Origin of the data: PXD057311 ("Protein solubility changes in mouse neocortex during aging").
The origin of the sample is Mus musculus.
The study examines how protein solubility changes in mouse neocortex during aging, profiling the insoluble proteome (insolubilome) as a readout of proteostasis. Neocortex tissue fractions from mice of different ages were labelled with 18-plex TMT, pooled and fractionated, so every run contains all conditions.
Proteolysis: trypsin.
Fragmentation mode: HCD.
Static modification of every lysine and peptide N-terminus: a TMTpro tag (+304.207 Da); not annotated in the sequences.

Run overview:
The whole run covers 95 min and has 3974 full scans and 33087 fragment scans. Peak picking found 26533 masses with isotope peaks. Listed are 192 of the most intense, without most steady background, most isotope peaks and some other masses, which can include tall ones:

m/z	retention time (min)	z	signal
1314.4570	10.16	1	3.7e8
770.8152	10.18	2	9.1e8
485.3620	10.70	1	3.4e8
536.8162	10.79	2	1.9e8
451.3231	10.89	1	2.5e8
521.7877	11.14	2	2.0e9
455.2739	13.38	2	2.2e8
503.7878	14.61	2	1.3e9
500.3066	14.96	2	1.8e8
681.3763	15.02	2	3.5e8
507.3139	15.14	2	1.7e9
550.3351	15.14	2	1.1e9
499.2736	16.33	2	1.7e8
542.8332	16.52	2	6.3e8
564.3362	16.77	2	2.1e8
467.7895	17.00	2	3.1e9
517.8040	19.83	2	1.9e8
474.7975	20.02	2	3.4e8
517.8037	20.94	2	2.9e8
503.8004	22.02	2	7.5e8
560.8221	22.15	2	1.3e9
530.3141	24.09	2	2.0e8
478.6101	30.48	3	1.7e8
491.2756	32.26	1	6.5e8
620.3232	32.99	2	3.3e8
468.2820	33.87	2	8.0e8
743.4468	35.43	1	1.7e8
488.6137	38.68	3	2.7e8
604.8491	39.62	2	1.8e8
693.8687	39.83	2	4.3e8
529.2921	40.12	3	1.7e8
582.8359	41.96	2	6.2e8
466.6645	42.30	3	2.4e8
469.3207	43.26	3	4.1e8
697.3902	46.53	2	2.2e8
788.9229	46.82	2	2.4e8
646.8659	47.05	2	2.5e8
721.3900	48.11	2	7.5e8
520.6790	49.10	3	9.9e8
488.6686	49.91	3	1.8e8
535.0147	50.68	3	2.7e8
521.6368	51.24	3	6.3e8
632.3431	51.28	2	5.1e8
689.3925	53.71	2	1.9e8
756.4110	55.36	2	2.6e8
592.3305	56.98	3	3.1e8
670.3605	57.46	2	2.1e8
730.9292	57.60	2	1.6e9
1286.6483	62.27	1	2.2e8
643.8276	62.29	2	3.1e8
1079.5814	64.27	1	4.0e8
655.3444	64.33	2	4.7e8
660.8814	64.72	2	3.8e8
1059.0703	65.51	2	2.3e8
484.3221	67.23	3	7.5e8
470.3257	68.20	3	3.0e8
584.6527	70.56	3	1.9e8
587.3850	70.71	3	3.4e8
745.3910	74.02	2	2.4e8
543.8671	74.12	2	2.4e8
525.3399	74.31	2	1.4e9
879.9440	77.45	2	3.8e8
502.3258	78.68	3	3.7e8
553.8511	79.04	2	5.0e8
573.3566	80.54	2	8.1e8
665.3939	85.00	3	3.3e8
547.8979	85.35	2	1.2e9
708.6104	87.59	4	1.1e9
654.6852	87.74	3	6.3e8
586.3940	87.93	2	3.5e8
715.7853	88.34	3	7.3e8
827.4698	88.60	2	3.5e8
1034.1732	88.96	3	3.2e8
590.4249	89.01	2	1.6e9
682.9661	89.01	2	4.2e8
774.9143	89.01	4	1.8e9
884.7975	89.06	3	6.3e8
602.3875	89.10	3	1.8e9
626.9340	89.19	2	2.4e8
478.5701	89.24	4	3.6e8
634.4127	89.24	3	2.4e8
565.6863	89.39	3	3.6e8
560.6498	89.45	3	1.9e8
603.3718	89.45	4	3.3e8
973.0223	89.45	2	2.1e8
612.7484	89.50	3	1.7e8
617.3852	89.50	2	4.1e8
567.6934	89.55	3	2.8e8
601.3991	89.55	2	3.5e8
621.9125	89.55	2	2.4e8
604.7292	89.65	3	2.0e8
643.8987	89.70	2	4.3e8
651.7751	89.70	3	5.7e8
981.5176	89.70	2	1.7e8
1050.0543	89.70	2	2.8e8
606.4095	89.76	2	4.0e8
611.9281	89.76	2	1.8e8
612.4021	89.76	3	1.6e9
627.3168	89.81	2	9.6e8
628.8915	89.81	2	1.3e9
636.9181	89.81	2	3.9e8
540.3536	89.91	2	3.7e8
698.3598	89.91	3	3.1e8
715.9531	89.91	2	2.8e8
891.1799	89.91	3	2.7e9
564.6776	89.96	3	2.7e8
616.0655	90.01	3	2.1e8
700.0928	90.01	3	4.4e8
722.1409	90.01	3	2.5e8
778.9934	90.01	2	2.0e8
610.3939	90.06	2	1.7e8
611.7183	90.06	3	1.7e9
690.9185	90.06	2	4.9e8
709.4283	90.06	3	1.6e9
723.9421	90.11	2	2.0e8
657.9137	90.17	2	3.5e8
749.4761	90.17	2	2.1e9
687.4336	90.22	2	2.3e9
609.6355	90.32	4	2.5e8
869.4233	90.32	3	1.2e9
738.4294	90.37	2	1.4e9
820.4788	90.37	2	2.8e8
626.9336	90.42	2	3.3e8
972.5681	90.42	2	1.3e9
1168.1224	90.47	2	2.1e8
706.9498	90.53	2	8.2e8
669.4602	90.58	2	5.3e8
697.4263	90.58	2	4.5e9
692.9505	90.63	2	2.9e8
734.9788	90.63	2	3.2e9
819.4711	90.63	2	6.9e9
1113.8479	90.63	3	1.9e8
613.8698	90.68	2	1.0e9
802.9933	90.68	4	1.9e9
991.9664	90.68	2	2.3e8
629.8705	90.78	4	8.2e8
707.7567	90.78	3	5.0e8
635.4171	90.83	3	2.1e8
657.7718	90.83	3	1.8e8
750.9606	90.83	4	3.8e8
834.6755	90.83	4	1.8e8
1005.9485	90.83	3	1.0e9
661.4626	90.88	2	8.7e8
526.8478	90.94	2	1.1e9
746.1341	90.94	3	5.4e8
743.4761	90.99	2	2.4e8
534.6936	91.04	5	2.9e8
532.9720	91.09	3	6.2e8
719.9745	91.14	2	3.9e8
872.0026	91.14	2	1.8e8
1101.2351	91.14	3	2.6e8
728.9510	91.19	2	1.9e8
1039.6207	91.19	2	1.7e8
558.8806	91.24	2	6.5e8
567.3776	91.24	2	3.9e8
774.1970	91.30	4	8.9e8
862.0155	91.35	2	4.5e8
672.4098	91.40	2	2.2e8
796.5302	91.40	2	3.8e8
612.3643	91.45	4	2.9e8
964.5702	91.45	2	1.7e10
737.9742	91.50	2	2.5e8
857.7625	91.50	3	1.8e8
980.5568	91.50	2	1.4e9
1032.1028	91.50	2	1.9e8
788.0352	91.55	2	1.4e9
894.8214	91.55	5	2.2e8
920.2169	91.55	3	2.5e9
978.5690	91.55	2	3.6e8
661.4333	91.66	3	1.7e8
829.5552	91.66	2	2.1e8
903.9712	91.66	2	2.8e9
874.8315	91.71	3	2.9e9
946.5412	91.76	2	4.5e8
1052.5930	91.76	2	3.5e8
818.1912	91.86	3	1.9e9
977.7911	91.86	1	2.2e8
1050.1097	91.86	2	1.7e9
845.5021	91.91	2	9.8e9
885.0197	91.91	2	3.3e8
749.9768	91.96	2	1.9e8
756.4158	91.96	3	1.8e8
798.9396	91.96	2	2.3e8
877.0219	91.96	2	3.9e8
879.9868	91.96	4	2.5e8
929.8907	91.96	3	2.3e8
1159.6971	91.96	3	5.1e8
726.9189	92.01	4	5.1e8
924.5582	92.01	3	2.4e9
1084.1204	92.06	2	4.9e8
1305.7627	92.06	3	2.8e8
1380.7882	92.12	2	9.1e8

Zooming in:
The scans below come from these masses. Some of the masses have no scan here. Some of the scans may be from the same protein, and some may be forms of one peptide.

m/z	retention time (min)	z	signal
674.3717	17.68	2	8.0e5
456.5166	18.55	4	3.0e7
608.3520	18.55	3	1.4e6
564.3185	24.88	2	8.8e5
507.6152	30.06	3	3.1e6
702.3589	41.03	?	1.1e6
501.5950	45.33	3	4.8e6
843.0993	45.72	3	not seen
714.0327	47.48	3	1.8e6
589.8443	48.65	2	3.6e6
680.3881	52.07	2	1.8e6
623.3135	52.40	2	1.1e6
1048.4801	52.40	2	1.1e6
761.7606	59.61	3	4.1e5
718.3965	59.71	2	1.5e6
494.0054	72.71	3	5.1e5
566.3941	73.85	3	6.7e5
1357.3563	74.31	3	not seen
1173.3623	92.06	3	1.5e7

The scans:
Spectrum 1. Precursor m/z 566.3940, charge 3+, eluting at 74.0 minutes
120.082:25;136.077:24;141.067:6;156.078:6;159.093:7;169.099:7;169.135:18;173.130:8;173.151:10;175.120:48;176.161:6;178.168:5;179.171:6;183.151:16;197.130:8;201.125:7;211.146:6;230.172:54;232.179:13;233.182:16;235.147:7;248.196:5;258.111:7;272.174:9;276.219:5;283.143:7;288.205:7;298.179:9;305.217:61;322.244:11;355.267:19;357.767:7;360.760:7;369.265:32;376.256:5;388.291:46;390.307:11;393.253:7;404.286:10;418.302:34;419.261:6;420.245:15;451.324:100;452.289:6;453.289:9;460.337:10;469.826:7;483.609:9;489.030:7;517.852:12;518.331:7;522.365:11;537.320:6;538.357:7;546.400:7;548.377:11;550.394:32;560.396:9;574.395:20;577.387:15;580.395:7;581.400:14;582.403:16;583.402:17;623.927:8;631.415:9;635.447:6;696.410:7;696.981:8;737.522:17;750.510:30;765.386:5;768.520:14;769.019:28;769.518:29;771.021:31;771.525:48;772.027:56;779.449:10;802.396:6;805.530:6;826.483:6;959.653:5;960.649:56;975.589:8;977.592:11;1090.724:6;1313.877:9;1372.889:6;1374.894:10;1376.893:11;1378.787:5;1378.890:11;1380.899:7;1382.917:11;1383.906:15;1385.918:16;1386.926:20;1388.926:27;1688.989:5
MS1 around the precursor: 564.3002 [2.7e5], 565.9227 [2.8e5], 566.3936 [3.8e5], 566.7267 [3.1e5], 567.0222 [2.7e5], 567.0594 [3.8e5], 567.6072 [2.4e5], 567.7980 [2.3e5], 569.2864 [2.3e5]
Fragment ions: y1 451.324 | y2 550.394 | y4 750.510 | y6 960.649 | b1 737.522 | b1^2+ 369.265 | b4^2+ 517.852 | b5^2+ 574.395 | b6^2+ 623.927 | internal PIS 298.179 | intact tag 305.217
Interpretation: KPISIVK
Confidence: 55%
From: Glucose-6-phosphate exchanger SLC37A1 (Slc37a1, Q8R070) (or a close relative), if the peptide is right

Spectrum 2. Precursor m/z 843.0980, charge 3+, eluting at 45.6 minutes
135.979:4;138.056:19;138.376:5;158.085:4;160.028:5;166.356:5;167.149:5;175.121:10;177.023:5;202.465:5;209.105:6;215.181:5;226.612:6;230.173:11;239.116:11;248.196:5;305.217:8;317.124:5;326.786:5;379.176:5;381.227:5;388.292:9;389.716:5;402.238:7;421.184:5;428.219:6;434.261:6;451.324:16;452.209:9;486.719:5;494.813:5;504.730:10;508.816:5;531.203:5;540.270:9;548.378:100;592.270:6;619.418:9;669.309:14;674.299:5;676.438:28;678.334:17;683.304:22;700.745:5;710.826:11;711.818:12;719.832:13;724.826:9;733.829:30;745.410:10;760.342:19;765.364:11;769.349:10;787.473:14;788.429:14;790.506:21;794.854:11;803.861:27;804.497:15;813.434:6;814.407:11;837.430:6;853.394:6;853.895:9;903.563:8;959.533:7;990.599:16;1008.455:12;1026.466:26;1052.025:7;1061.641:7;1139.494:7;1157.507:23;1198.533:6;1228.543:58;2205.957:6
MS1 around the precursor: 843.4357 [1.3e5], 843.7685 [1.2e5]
Fragment ions: y1 451.324 | y2 548.378 | y3 619.418 | y4 676.438 | y5 804.497 | y6 903.563 | y7 990.599 | y8 1061.641 | b1 434.261 | b3 678.334 | b4 765.364 | b7 1026.466 | b8 1157.507 | b9 1228.543 | b10^2+ 683.304 | b11^2+ 733.829 | b12^2+ 769.349 | y5-NH3 787.473 | b7-H2O 1008.455 | b8-H2O 1139.494 | b10-H2O^2+ 674.299 | b11-H2O^2+ 724.826 | b12-H2O^2+ 760.342 | b13-H2O^2+ 803.861 | b14-H2O^2+ 853.394 | parent-NH3^3+ 837.430 | internal AH 209.105 | internal HT 239.116 | intact tag 305.217 | b14-H2O^2+ iso1 853.895
Interpretation: EEDSSSSMAHTASVQGAPK
Confidence: 99%
From: WASH complex subunit 1 (Washc1, Q8VDD8)

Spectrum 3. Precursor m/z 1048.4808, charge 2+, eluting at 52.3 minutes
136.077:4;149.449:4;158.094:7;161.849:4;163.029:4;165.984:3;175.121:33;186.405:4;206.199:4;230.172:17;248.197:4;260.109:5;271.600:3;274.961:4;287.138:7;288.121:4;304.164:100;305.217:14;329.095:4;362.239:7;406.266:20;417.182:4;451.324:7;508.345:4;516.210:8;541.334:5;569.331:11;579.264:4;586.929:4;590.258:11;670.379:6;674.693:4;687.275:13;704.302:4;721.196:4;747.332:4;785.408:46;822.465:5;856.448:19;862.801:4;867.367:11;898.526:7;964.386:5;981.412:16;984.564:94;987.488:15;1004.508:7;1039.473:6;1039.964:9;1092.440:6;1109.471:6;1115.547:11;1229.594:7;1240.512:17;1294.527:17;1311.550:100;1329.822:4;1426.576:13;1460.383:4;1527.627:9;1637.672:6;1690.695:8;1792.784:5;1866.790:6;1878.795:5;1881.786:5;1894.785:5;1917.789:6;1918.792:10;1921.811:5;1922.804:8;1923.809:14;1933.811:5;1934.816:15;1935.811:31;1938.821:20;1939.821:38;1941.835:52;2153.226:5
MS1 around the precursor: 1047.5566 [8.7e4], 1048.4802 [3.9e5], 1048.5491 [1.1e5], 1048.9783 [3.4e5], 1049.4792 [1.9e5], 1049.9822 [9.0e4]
Fragment ions: y1 175.121 | y2 304.164 | y5 590.258 | y6 704.302 | y7 867.367 | y8 981.412 | y9 1109.471 | y10 1240.512 | y11 1311.550 | y12 1426.576 | y13 1527.627 | y14 1690.695 | b1 406.266 | b2 569.331 | b3 670.379 | b4 785.408 | b5 856.448 | b6 987.488 | b7 1115.547 | b8 1229.594 | b13 1792.784 | y1-NH3 158.094 | y2-NH3 287.138 | y4-NH3 516.210 | y6-NH3 687.275 | y8-NH3 964.386 | y9-NH3 1092.440 | y11-NH3 1294.527 | a2 541.334 | parent-H2O^2+ 1039.473 | parent-NH3^2+ 1039.964 | internal MQ 260.109 | internal TDA 288.121 | imm. Y 136.077 | intact tag 305.217
Interpretation: TYTDAMQNYNGNDER
Confidence: 99%
From: Tetraspanin-7 (Tspan7, Q62283)

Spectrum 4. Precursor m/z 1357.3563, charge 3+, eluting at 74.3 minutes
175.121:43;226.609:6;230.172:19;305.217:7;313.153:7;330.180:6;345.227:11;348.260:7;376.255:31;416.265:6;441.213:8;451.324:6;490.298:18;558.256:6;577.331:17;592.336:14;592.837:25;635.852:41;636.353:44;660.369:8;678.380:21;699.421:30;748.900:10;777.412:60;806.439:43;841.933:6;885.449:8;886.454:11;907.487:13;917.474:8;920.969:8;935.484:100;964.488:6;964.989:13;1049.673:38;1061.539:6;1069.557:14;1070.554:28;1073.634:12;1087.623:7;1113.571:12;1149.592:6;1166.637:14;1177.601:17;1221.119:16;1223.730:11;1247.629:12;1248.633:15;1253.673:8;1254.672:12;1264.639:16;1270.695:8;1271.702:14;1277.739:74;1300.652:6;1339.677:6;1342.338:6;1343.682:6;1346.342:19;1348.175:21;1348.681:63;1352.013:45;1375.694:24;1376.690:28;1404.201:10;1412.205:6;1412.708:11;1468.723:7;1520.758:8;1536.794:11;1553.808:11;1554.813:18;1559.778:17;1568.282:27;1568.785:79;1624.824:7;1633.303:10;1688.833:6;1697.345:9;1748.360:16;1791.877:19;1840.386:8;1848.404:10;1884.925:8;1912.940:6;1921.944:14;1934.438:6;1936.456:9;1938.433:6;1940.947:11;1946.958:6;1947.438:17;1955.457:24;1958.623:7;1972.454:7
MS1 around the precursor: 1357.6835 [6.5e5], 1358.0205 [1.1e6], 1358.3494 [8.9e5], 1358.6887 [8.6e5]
Fragment ions: y1 175.121 | y3 345.227 | y4 416.265 | y7 699.421 | y12^2+ 592.336 | y13 1270.695 | y13^2+ 635.852 | y15^2+ 748.900 | y16 1553.808 | y16^2+ 777.412 | y17^2+ 841.933 | y18^2+ 885.449 | y19^2+ 920.969 | y20^2+ 964.488 | y22^2+ 1069.557 | y29^2+ 1348.175 | y30^2+ 1412.205 | y33^2+ 1568.282 | b1 376.255 | b2 490.298 | b3 577.331 | b4 678.380 | b5 806.439 | b6 935.484 | b9 1247.629 | b10 1375.694 | y12-NH3 1166.637 | y13-NH3 1253.673 | y16-NH3 1536.794 | y29-NH3^2+ 1339.677 | y33-NH3^2+ 1559.778 | b4-H2O 660.369 | b6-H2O 917.474 | a1 348.260 | a6 907.487 | internal PSQ 313.153 | internal PSQQ 441.213 | intact tag 305.217 | y13^2+ iso1 636.353 | y20^2+ iso1 964.989 | b9 iso1 1248.633 | y13-NH3 iso1 1254.672 | y29^2+ iso1 1348.681 | b10 iso1 1376.690 | y30^2+ iso1 1412.708 | y16 iso1 1554.813 | y33^2+ iso1 1568.785
Interpretation: ANSTQEPSQQPASSGASPLSASEGPESPGSSRPSVAGLR
Confidence: 99%
From: PDZ and LIM domain protein 5 (Pdlim5, Q8CI51)

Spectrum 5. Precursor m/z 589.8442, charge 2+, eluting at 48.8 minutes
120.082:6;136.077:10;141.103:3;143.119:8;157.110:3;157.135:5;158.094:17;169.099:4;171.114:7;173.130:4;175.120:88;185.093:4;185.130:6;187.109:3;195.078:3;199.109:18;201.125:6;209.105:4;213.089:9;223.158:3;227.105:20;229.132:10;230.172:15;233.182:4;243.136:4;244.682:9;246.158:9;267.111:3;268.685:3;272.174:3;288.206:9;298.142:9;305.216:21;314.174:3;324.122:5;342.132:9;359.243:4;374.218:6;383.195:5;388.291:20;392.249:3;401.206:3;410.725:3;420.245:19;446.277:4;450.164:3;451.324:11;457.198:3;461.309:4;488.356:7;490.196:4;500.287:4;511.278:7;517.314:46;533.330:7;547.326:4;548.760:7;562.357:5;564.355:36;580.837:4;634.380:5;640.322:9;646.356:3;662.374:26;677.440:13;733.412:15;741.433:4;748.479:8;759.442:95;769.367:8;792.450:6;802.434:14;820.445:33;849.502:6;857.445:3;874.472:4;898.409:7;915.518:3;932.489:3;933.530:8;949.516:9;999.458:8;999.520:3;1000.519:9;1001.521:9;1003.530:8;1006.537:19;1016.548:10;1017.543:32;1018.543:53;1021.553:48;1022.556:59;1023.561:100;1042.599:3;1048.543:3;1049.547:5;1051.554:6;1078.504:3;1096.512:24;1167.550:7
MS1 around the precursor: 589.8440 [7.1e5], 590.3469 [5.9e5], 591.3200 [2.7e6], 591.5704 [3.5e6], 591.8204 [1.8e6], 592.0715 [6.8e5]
Fragment ions: y1 175.120 | y2 246.158 | y3 359.243 | y4 446.277 | y5 517.314 | y6 646.356 | y7 759.442 | b1 420.245 | b2 533.330 | b3 662.374 | b4 733.412 | b5 820.445 | b6 933.530 | y1-H2O 157.110 | y1-NH3 158.094 | y2-NH3 229.132 | y5-NH3 500.287 | y7-H2O 741.433 | b5-H2O 802.434 | b6-H2O 915.518 | a1 392.249 | a3 634.380 | a5 792.450 | parent-H2O^2+ 580.837 | internal LEA 314.174 | internal LEAS 401.206 | intact tag 305.216
Interpretation: DLEASIAR
Confidence: 99%
From: Cytoplasmic dynein 1 heavy chain 1 (Dync1h1, Q9JHU4)

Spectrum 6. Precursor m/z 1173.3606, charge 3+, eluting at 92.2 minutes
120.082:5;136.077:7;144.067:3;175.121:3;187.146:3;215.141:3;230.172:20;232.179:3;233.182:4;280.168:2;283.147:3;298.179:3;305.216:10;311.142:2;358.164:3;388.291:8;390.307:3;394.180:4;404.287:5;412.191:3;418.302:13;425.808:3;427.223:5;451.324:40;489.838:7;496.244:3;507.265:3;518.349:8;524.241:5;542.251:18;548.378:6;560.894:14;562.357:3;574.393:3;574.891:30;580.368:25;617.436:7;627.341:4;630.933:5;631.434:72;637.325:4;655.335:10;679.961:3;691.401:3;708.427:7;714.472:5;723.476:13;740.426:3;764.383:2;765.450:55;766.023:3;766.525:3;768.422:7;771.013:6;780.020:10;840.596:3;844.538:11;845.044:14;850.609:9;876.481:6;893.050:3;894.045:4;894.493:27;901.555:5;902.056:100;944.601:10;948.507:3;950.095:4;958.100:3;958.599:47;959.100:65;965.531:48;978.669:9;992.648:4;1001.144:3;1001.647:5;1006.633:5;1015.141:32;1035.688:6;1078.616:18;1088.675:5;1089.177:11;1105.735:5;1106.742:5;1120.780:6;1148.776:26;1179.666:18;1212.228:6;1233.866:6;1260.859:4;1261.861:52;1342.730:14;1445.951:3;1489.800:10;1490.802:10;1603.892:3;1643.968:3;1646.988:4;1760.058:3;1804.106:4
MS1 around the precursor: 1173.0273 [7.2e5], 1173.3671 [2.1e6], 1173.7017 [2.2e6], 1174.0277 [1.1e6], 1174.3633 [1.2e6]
Fragment ions: y1 451.324 | y2 580.368 | y3 708.427 | y4 765.450 | y5 894.493 | y6 965.531 | y7 1078.616 | y8 1179.666 | y9 1342.730 | y10 1489.800 | b1 418.302 | b2 850.609 | b2^2+ 425.808 | b3 978.669 | b3^2+ 489.838 | b4 1035.688 | b4^2+ 518.349 | b5 1148.776 | b5^2+ 574.891 | b6 1261.861 | b6^2+ 631.434 | b7^2+ 679.961 | b8 1445.951 | b8^2+ 723.476 | b9^2+ 780.020 | b10^2+ 844.538 | b11^2+ 902.056 | b12^2+ 958.599 | b13^2+ 1015.141 | b14^2+ 1088.675 | y2-H2O 562.357 | y3-NH3 691.401 | y5-H2O 876.481 | y6-NH3 948.507 | b8-H2O^2+ 714.472 | b9-H2O^2+ 771.013 | b11-H2O^2+ 893.050 | b13-NH3^2+ 1006.633 | b16-NH3^2+ 1212.228 | a1 390.307 | a5 1120.780 | a6 1233.866 | internal TI-CO 187.146 | internal TI 215.141 | internal LPS-H2O 280.168 | internal FY-CO 283.147 | internal LPS 298.179 | internal FY 311.142 | internal LED 358.164 | internal FYT-H2O 394.180 | internal FYT 412.191 | internal PSLE 427.223 | internal PSLED 542.251 | internal PSLEDL 655.335 | imm. F 120.082 | imm. Y 136.077 | intact tag 305.216 | b10^2+ iso1 845.044 | b12^2+ iso1 959.100 | b14^2+ iso1 1089.177 | y10 iso1 1490.802
Interpretation: IKQGLLPSLEDLLFYTIAEGQEK
Confidence: 99%
From: Glutaminase kidney isoform, mitochondrial (Gls, D3Z7P3)

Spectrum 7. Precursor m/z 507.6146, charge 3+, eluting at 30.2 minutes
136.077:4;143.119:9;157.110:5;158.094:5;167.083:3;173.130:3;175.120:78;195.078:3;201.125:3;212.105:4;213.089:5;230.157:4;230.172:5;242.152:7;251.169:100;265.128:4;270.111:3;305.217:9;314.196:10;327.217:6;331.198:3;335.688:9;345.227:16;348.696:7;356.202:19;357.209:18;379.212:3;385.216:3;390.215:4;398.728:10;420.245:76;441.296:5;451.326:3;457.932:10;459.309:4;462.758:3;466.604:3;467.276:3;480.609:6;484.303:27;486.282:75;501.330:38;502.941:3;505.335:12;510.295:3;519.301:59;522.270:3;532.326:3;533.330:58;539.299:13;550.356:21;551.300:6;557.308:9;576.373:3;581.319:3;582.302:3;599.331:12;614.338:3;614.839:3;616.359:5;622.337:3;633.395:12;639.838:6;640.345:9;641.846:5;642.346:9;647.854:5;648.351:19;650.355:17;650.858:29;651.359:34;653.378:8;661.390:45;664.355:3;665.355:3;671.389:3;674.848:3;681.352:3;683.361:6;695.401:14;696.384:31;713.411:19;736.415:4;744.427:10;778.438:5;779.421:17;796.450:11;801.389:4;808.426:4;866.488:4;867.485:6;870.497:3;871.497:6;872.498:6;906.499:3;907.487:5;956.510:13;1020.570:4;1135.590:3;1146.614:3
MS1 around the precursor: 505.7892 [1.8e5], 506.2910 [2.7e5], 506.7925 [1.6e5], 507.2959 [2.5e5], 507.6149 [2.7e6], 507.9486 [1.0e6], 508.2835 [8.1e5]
Fragment ions: y1 175.120 | y4 501.330 | y4^2+ 251.169 | y5 616.359 | y6 713.411 | y6^2+ 357.209 | y9^2+ 551.300 | b1 420.245 | b2 533.330 | b3 661.390 | b4 808.426 | y1-H2O 157.110 | y1-NH3 158.094 | y2-NH3 314.196 | y4-NH3 484.303 | y5-NH3 599.331 | y6-H2O 695.401 | y6-NH3 696.384 | y6-NH3^2+ 348.696 | y7-CH4SO 796.450 | y9-CH4SO^2+ 519.301 | b4-CH4SO 744.427 | b6-CH4SO 956.510 | b9-NH3^2+ 665.355 | a2 505.335 | a3 633.395 | parent-CH4SO^3+ 486.282 | internal PD 213.089 | internal IQ 242.152 | internal PDG 270.111 | internal GIR 327.217 | internal PDGIR 539.299 | intact tag 305.217
Interpretation: DIQM[Oxidation]PDGIRR
Confidence: 99%
From: Cytoplasmic dynein 1 heavy chain 1 (Dync1h1, Q9JHU4)

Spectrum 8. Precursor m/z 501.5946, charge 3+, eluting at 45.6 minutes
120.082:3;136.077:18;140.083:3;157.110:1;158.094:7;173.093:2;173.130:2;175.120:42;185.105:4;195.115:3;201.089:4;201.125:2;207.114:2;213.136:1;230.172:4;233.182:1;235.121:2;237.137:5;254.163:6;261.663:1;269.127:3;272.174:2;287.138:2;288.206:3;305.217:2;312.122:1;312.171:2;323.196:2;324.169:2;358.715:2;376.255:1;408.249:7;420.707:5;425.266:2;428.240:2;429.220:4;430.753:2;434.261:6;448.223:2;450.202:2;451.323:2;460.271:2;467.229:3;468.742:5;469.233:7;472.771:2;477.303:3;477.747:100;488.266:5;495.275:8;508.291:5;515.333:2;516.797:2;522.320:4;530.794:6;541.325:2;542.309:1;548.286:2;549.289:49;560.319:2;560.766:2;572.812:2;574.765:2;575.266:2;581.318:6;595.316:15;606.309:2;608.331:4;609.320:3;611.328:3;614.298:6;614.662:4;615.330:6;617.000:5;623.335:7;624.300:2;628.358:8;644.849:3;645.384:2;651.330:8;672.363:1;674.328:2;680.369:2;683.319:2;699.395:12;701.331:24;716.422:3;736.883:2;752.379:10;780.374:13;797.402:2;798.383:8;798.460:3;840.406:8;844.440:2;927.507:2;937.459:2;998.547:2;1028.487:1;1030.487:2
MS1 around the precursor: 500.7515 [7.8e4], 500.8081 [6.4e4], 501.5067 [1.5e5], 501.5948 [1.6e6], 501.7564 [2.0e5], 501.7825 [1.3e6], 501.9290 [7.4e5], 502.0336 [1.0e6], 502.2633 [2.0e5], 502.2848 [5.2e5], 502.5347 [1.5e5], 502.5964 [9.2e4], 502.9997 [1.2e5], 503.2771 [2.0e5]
Fragment ions: y1 175.120 | y3 467.229 | y4 614.298 | y5 701.331 | y6^2+ 429.220 | y7^2+ 477.747 | b1 434.261 | b2 549.289 | y1-H2O 157.110 | y1-NH3 158.094 | y2-NH3 287.138 | y3-NH3 450.202 | y5-H2O 683.319 | y6-NH3 840.406 | y6-NH3^2+ 420.707 | y7-NH3 937.459 | y7-H2O^2+ 468.742 | y7-NH3^2+ 469.233 | internal PR 254.163 | internal PRSF 488.266 | internal PRSFY 651.330 | internal PRSFYE 780.374 | imm. F 120.082 | imm. Y 136.077 | intact tag 305.217
Interpretation: EDPRSFYER
Confidence: 99%
From: Cytoplasmic dynein 1 heavy chain 1 (Dync1h1, Q9JHU4)

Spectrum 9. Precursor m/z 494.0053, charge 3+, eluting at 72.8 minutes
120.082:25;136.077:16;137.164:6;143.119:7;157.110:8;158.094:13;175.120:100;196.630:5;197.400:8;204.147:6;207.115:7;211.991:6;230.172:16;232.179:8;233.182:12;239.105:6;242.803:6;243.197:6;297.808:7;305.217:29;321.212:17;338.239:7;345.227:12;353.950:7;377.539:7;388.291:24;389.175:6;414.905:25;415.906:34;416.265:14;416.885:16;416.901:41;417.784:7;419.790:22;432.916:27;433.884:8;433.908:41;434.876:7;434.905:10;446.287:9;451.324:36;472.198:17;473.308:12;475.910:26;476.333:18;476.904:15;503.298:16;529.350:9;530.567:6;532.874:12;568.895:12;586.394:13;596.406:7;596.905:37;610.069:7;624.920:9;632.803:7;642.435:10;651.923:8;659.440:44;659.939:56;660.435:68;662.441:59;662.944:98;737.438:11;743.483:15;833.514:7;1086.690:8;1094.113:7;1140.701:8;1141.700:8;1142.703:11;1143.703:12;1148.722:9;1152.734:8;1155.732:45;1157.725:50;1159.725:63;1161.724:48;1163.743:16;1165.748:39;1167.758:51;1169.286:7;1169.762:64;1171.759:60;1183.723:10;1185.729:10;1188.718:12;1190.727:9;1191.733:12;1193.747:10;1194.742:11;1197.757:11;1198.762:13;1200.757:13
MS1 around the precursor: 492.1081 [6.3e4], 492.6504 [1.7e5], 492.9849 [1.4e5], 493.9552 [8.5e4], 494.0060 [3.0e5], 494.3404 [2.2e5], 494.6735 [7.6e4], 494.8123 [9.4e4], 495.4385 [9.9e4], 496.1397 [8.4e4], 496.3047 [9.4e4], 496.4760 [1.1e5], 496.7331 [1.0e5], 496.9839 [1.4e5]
Fragment ions: y1 175.120 | y3 345.227 | y4 416.265 | y5 529.350 | y6 642.435 | y7 743.483 | b2^2+ 419.790 | b3^2+ 476.333 | b4^2+ 532.874 | b6^2+ 596.905 | y1-H2O 157.110 | y1-NH3 158.094 | intact tag 305.217
Interpretation: KTLLAGIR
Confidence: 90%
From: Huntingtin-interacting protein 1 (Hip1, Q8VD75)

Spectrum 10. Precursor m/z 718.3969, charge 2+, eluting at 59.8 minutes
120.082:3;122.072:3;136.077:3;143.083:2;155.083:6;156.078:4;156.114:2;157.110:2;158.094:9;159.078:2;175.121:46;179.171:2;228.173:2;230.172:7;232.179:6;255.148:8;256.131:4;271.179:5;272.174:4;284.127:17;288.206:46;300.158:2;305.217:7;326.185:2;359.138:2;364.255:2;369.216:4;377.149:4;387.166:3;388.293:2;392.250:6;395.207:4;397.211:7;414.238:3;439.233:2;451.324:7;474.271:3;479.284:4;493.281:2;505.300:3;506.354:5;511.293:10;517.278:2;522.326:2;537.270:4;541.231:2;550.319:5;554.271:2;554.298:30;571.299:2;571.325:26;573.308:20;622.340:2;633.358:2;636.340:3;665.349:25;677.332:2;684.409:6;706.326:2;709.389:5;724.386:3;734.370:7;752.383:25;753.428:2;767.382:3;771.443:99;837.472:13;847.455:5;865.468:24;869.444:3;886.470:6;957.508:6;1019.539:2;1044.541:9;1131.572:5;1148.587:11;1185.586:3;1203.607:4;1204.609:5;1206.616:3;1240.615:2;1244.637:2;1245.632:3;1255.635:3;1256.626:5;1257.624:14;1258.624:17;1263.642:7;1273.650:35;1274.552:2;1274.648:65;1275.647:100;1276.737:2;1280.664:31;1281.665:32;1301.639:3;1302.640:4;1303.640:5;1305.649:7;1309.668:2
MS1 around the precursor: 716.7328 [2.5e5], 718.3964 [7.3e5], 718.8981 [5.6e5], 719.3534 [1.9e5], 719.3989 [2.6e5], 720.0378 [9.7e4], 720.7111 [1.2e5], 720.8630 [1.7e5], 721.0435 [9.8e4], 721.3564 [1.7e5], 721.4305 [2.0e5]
Fragment ions: y1 175.121 | y2 288.206 | y4 474.271 | y5 571.325 | y6 684.409 | y7 771.443 | y8 886.470 | y9 957.508 | y10 1044.541 | b1 392.250 | b2 479.284 | b3 550.319 | b4 665.349 | b5 752.383 | b6 865.468 | b8 1019.539 | b9 1148.587 | y1-H2O 157.110 | y1-NH3 158.094 | y2-NH3 271.179 | y5-NH3 554.298 | y7-H2O 753.428 | y8-NH3 869.444 | b5-H2O 734.370 | b6-H2O 847.455 | a1 364.255 | a3 522.326 | a5 724.386 | a6 837.472 | parent-H2O^2+ 709.389 | internal PG 155.083 | internal SA 159.078 | internal PGE 284.127 | internal GEL 300.158 | internal LPGE 397.211 | intact tag 305.217
Interpretation: SSADSLPGELR
Confidence: 99%
From: Nuclear receptor coactivator 5 (Ncoa5, B7ZC24)

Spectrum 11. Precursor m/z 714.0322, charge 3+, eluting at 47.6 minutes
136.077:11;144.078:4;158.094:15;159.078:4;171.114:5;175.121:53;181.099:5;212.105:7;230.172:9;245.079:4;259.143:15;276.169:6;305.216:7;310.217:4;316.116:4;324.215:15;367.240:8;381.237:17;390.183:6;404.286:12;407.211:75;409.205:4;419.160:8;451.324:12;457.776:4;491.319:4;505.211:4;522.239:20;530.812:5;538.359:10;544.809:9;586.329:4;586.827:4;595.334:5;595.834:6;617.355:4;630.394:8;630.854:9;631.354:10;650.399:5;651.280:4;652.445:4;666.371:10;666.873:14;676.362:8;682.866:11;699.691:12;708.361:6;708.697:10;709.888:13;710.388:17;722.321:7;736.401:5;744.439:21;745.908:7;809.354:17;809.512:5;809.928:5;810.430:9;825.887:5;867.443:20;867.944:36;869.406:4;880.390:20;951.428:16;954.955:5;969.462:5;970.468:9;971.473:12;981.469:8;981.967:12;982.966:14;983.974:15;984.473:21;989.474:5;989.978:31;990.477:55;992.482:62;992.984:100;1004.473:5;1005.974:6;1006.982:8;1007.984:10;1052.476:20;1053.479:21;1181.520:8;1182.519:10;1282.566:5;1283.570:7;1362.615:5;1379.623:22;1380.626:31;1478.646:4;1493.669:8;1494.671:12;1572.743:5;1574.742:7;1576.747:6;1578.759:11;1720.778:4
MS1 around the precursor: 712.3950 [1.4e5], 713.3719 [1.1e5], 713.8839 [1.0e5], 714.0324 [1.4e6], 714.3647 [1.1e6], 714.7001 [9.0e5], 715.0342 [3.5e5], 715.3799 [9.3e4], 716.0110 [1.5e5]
Fragment ions: y1 175.121 | y2 276.169 | y3 407.211 | y4 522.239 | y5 651.280 | y6 722.321 | y7 809.354 | y8 880.390 | y9 951.428 | y10 1052.476 | y11 1181.520 | y12 1282.566 | y13 1379.623 | y14 1493.669 | b1 404.286 | b2 491.319 | b3^2+ 324.215 | b4^2+ 381.237 | b7^2+ 544.809 | b8^2+ 595.334 | b9^2+ 630.854 | b10^2+ 666.371 | b11^2+ 709.888 | b13^2+ 809.928 | b14^2+ 867.443 | y1-NH3 158.094 | y2-NH3 259.143 | y3-NH3 390.183 | y4-NH3 505.211 | b3-NH3 630.394 | b4-NH3 744.439 | b8-H2O^2+ 586.329 | b12-H2O^2+ 736.401 | parent-NH3^3+ 708.361 | internal AED 316.116 | intact tag 305.216 | b8-H2O^2+ iso1 586.827 | b8^2+ iso1 595.834 | b9^2+ iso1 631.354 | b10^2+ iso1 666.873 | parent-NH3^3+ iso1 708.697 | b11^2+ iso1 710.388 | b13^2+ iso1 810.430 | b14^2+ iso1 867.944 | y10 iso1 1053.479 | y11 iso1 1182.519 | y12 iso1 1283.570 | y13 iso1 1380.626 | y14 iso1 1494.671
Interpretation: VSRNPTETAASAEDMTR
Confidence: 99%
From: SH3 domain-binding protein 1 (Sh3bp1, P55194)

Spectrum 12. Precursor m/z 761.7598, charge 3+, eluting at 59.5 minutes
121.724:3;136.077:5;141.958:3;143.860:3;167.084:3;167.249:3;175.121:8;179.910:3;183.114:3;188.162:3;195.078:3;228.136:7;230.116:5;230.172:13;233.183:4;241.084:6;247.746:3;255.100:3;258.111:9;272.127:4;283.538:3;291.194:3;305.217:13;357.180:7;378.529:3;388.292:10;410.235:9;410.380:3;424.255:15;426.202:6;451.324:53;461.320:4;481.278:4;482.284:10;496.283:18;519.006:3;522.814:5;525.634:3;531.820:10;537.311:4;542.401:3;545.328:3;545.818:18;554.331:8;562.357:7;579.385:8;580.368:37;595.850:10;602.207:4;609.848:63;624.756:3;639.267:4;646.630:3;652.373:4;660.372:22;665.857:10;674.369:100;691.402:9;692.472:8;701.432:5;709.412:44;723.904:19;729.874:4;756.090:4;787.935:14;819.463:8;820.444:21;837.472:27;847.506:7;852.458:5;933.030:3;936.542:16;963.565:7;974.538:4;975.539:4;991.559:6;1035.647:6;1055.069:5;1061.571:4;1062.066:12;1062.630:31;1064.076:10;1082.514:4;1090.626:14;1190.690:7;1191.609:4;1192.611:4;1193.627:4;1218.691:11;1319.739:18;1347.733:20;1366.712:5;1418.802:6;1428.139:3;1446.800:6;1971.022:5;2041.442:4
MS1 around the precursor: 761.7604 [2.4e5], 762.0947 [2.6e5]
Fragment ions: y1 451.324 | y2 580.368 | y3 709.412 | y4 837.472 | y5 936.542 | b1 461.320 | b5 847.506 | b5^2+ 424.255 | b7 991.559 | b7^2+ 496.283 | b8 1090.626 | b8^2+ 545.818 | b9 1218.691 | b9^2+ 609.848 | b10 1347.733 | b10^2+ 674.369 | b11 1446.800 | b11^2+ 723.904 | b12^2+ 787.935 | b13^2+ 852.458 | y2-H2O 562.357 | y3-H2O 691.402 | y4-H2O 819.463 | y4-NH3 820.444 | y4-H2O^2+ 410.235 | b4-NH3 701.432 | b7-NH3 974.538 | b10-NH3^2+ 665.857 | a7 963.565 | a8 1062.630 | a9 1190.690 | a10 1319.739 | a11 1418.802 | parent-NH3^3+ 756.090 | internal VQ 228.136 | internal QE-CO 230.116 | internal QE 258.111 | internal VQE 357.180 | intact tag 305.217 | b7-NH3 iso1 975.539
Interpretation: RGTVEGSVQEVQEEK
Confidence: 99%
From: PHD finger protein 24 (Phf24, Q80TL4)

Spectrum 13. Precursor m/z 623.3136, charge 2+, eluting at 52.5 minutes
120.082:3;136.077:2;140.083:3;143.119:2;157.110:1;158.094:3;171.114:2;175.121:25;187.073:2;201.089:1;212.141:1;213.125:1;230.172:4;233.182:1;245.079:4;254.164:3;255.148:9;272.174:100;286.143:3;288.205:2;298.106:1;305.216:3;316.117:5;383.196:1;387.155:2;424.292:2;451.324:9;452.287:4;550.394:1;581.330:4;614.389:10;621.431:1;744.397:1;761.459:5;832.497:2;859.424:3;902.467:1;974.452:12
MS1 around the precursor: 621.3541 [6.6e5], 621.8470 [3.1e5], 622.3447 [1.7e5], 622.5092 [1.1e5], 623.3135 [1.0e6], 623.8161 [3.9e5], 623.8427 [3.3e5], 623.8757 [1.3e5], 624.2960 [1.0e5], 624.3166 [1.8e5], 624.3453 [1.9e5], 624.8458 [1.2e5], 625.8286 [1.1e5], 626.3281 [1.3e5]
Fragment ions: y1 175.121 | y2 272.174 | b1 452.287 | b2 581.330 | b3 744.397 | b4 859.424 | b5 974.452 | y1-H2O 157.110 | y1-NH3 158.094 | y2-H2O 254.164 | y2-NH3 255.148 | a1 424.292 | imm. F 120.082 | imm. Y 136.077 | intact tag 305.216
Interpretation: FEYDDPR
Confidence: 99%
From: Cytochrome P450 (Cyp2d22, Q9JKY7)

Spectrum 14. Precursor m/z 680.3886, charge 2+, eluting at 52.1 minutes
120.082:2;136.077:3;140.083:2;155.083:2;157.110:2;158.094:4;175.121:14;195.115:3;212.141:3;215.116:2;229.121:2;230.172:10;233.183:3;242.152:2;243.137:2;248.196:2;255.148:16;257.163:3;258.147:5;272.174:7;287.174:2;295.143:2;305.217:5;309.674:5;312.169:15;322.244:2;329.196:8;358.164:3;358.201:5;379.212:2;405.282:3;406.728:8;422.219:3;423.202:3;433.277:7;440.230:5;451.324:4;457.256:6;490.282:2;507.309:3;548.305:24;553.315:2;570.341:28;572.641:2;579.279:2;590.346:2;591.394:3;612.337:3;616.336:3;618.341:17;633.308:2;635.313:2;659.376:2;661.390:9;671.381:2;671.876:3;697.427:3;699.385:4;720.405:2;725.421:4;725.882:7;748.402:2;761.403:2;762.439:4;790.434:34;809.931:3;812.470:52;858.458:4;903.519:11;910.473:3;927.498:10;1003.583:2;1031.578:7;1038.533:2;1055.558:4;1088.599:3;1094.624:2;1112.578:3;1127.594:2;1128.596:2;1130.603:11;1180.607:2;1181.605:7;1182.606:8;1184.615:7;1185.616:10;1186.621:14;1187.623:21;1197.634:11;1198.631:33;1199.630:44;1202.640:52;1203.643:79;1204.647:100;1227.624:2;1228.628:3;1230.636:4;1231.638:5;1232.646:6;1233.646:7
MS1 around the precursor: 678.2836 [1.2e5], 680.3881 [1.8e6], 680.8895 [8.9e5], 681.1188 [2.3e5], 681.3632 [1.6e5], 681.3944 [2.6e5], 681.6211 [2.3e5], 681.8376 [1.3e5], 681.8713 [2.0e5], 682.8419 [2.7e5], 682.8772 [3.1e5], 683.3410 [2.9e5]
Fragment ions: y1 175.121 | y2 272.174 | y3 329.196 | y4 457.256 | y5 570.341 | y6 699.385 | y7 812.470 | y8 927.498 | b1 433.277 | b2 548.305 | b3 661.390 | b4 790.434 | b5 903.519 | b6 1031.578 | b7 1088.599 | y1-H2O 157.110 | y1-NH3 158.094 | y2-NH3 255.148 | y3-NH3 312.169 | y4-NH3 440.230 | y5-NH3 553.315 | y8-NH3 910.473 | a1 405.282 | a4 762.439 | a6 1003.583 | parent-H2O^2+ 671.381 | parent-NH3^2+ 671.876 | internal DLE 358.164 | intact tag 305.217
Interpretation: QDLEIQGPR
Confidence: 99%
From: Trafficking protein particle complex 8 (Trappc8, A0A286YCX6)

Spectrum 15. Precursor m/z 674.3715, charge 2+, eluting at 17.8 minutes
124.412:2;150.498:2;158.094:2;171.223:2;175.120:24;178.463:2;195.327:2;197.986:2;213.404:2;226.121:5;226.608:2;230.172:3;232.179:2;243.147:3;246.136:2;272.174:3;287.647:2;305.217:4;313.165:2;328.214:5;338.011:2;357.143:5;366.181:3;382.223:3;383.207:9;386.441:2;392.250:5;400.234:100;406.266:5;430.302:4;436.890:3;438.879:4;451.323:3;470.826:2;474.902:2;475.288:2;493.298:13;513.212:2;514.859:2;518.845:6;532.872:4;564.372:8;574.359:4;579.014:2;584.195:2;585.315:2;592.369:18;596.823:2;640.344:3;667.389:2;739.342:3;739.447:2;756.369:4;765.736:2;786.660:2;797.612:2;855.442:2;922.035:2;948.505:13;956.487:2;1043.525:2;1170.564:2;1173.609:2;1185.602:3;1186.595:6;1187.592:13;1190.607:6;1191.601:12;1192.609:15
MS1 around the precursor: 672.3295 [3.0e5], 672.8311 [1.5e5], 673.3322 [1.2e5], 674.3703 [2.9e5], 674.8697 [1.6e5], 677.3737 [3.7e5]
Fragment ions: y1 175.120 | y3 400.234 | y7 756.369 | y8 855.442 | y9 956.487 | b1 392.250 | b2 493.298 | b3 592.369 | b7 948.505 | b9 1173.609 | y1-NH3 158.094 | y3-H2O 382.223 | y3-NH3 383.207 | y7-NH3 739.342 | b2-H2O 475.288 | b3-H2O 574.359 | a3 564.372 | internal PQ 226.121 | internal PGSD 357.143 | intact tag 305.217
Interpretation: STVPGSDPQR
Confidence: 70%
From: Mitochondrial protein C2orf69 homolog (Q9D9H8), if the peptide is right

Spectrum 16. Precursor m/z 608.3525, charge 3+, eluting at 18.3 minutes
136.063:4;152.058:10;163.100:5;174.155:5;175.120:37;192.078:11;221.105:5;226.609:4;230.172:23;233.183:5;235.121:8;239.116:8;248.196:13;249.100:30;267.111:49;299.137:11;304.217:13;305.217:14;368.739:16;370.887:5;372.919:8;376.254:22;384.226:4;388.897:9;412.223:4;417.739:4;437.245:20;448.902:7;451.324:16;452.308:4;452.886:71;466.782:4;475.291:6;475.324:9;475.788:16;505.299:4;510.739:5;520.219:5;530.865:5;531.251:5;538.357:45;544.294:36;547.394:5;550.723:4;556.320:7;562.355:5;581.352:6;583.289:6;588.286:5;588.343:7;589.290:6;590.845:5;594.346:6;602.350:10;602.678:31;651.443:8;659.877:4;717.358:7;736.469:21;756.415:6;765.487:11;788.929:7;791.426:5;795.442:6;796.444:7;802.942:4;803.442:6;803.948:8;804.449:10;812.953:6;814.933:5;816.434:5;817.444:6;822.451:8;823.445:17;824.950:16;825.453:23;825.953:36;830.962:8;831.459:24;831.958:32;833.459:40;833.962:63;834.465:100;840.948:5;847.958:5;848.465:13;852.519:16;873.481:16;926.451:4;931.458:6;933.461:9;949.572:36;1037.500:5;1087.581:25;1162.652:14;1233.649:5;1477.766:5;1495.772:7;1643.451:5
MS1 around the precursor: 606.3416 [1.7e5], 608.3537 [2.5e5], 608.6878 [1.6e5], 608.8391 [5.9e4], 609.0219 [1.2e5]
Fragment ions: y1 175.120 | y2^2+ 304.217 | y3 736.469 | y3^2+ 368.739 | y5^2+ 475.788 | y7 1162.652 | y8^2+ 659.877 | b1 376.254 | b2 505.299 | b5 873.481 | b5^2+ 437.245 | b7 1087.581 | b7^2+ 544.294 | y4-NH3 834.465 | y4-NH3^2+ 417.739 | y5-H2O^2+ 466.782 | parent-H2O^3+ 602.350 | parent-NH3^3+ 602.678 | intact tag 305.217
Interpretation: AERPDVDEKR
Confidence: 99%
From: Cytoplasmic dynein 1 heavy chain 1 (Dync1h1, Q9JHU4)

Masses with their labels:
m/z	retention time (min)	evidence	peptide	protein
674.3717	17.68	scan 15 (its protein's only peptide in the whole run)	STVPGSDPQR (uncertain)	Mitochondrial protein C2orf69 homolog (Q9D9H8), if the peptide is right (rests on one peptide)
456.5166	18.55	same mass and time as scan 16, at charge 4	AERPDVDEKR	Dync1h1
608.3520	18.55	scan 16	AERPDVDEKR	Dync1h1
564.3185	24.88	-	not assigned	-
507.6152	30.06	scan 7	DIQM[Oxidation]PDGIRR	Dync1h1
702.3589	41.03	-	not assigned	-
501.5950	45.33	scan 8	EDPRSFYER	Dync1h1
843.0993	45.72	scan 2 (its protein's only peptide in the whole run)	EEDSSSSMAHTASVQGAPK	Washc1 (rests on one peptide)
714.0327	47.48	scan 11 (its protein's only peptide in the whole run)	VSRNPTETAASAEDMTR	Sh3bp1 (rests on one peptide)
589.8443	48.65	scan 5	DLEASIAR	Dync1h1
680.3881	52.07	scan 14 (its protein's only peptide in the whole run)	QDLEIQGPR	Trappc8 (rests on one peptide)
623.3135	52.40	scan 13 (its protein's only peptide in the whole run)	FEYDDPR	Cyp2d22 (rests on one peptide)
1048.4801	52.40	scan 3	TYTDAMQNYNGNDER	Tspan7
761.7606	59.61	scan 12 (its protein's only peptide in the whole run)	RGTVEGSVQEVQEEK	Phf24 (rests on one peptide)
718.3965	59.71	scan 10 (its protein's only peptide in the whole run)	SSADSLPGELR	Ncoa5 (rests on one peptide)
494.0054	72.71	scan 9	KTLLAGIR	Hip1
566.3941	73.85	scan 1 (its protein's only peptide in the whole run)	KPISIVK (uncertain)	Slc37a1 (or a close relative), if the peptide is right (rests on one peptide)
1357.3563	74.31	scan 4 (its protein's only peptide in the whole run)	ANSTQEPSQQPASSGASPLSASEGPESPGSSRPSVAGLR	Pdlim5 (rests on one peptide)
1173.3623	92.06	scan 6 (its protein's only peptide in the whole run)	IKQGLLPSLEDLLFYTIAEGQEK	Gls (rests on one peptide)

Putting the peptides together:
- Scans 5, 7, 8 and 16: 4 peptides of Cytoplasmic dynein 1 heavy chain 1 (Dync1h1, Q9JHU4). These scans cover residues 3437-3444, 3717-3726, 4291-4300 and 4628-4636 of its 4644 residues.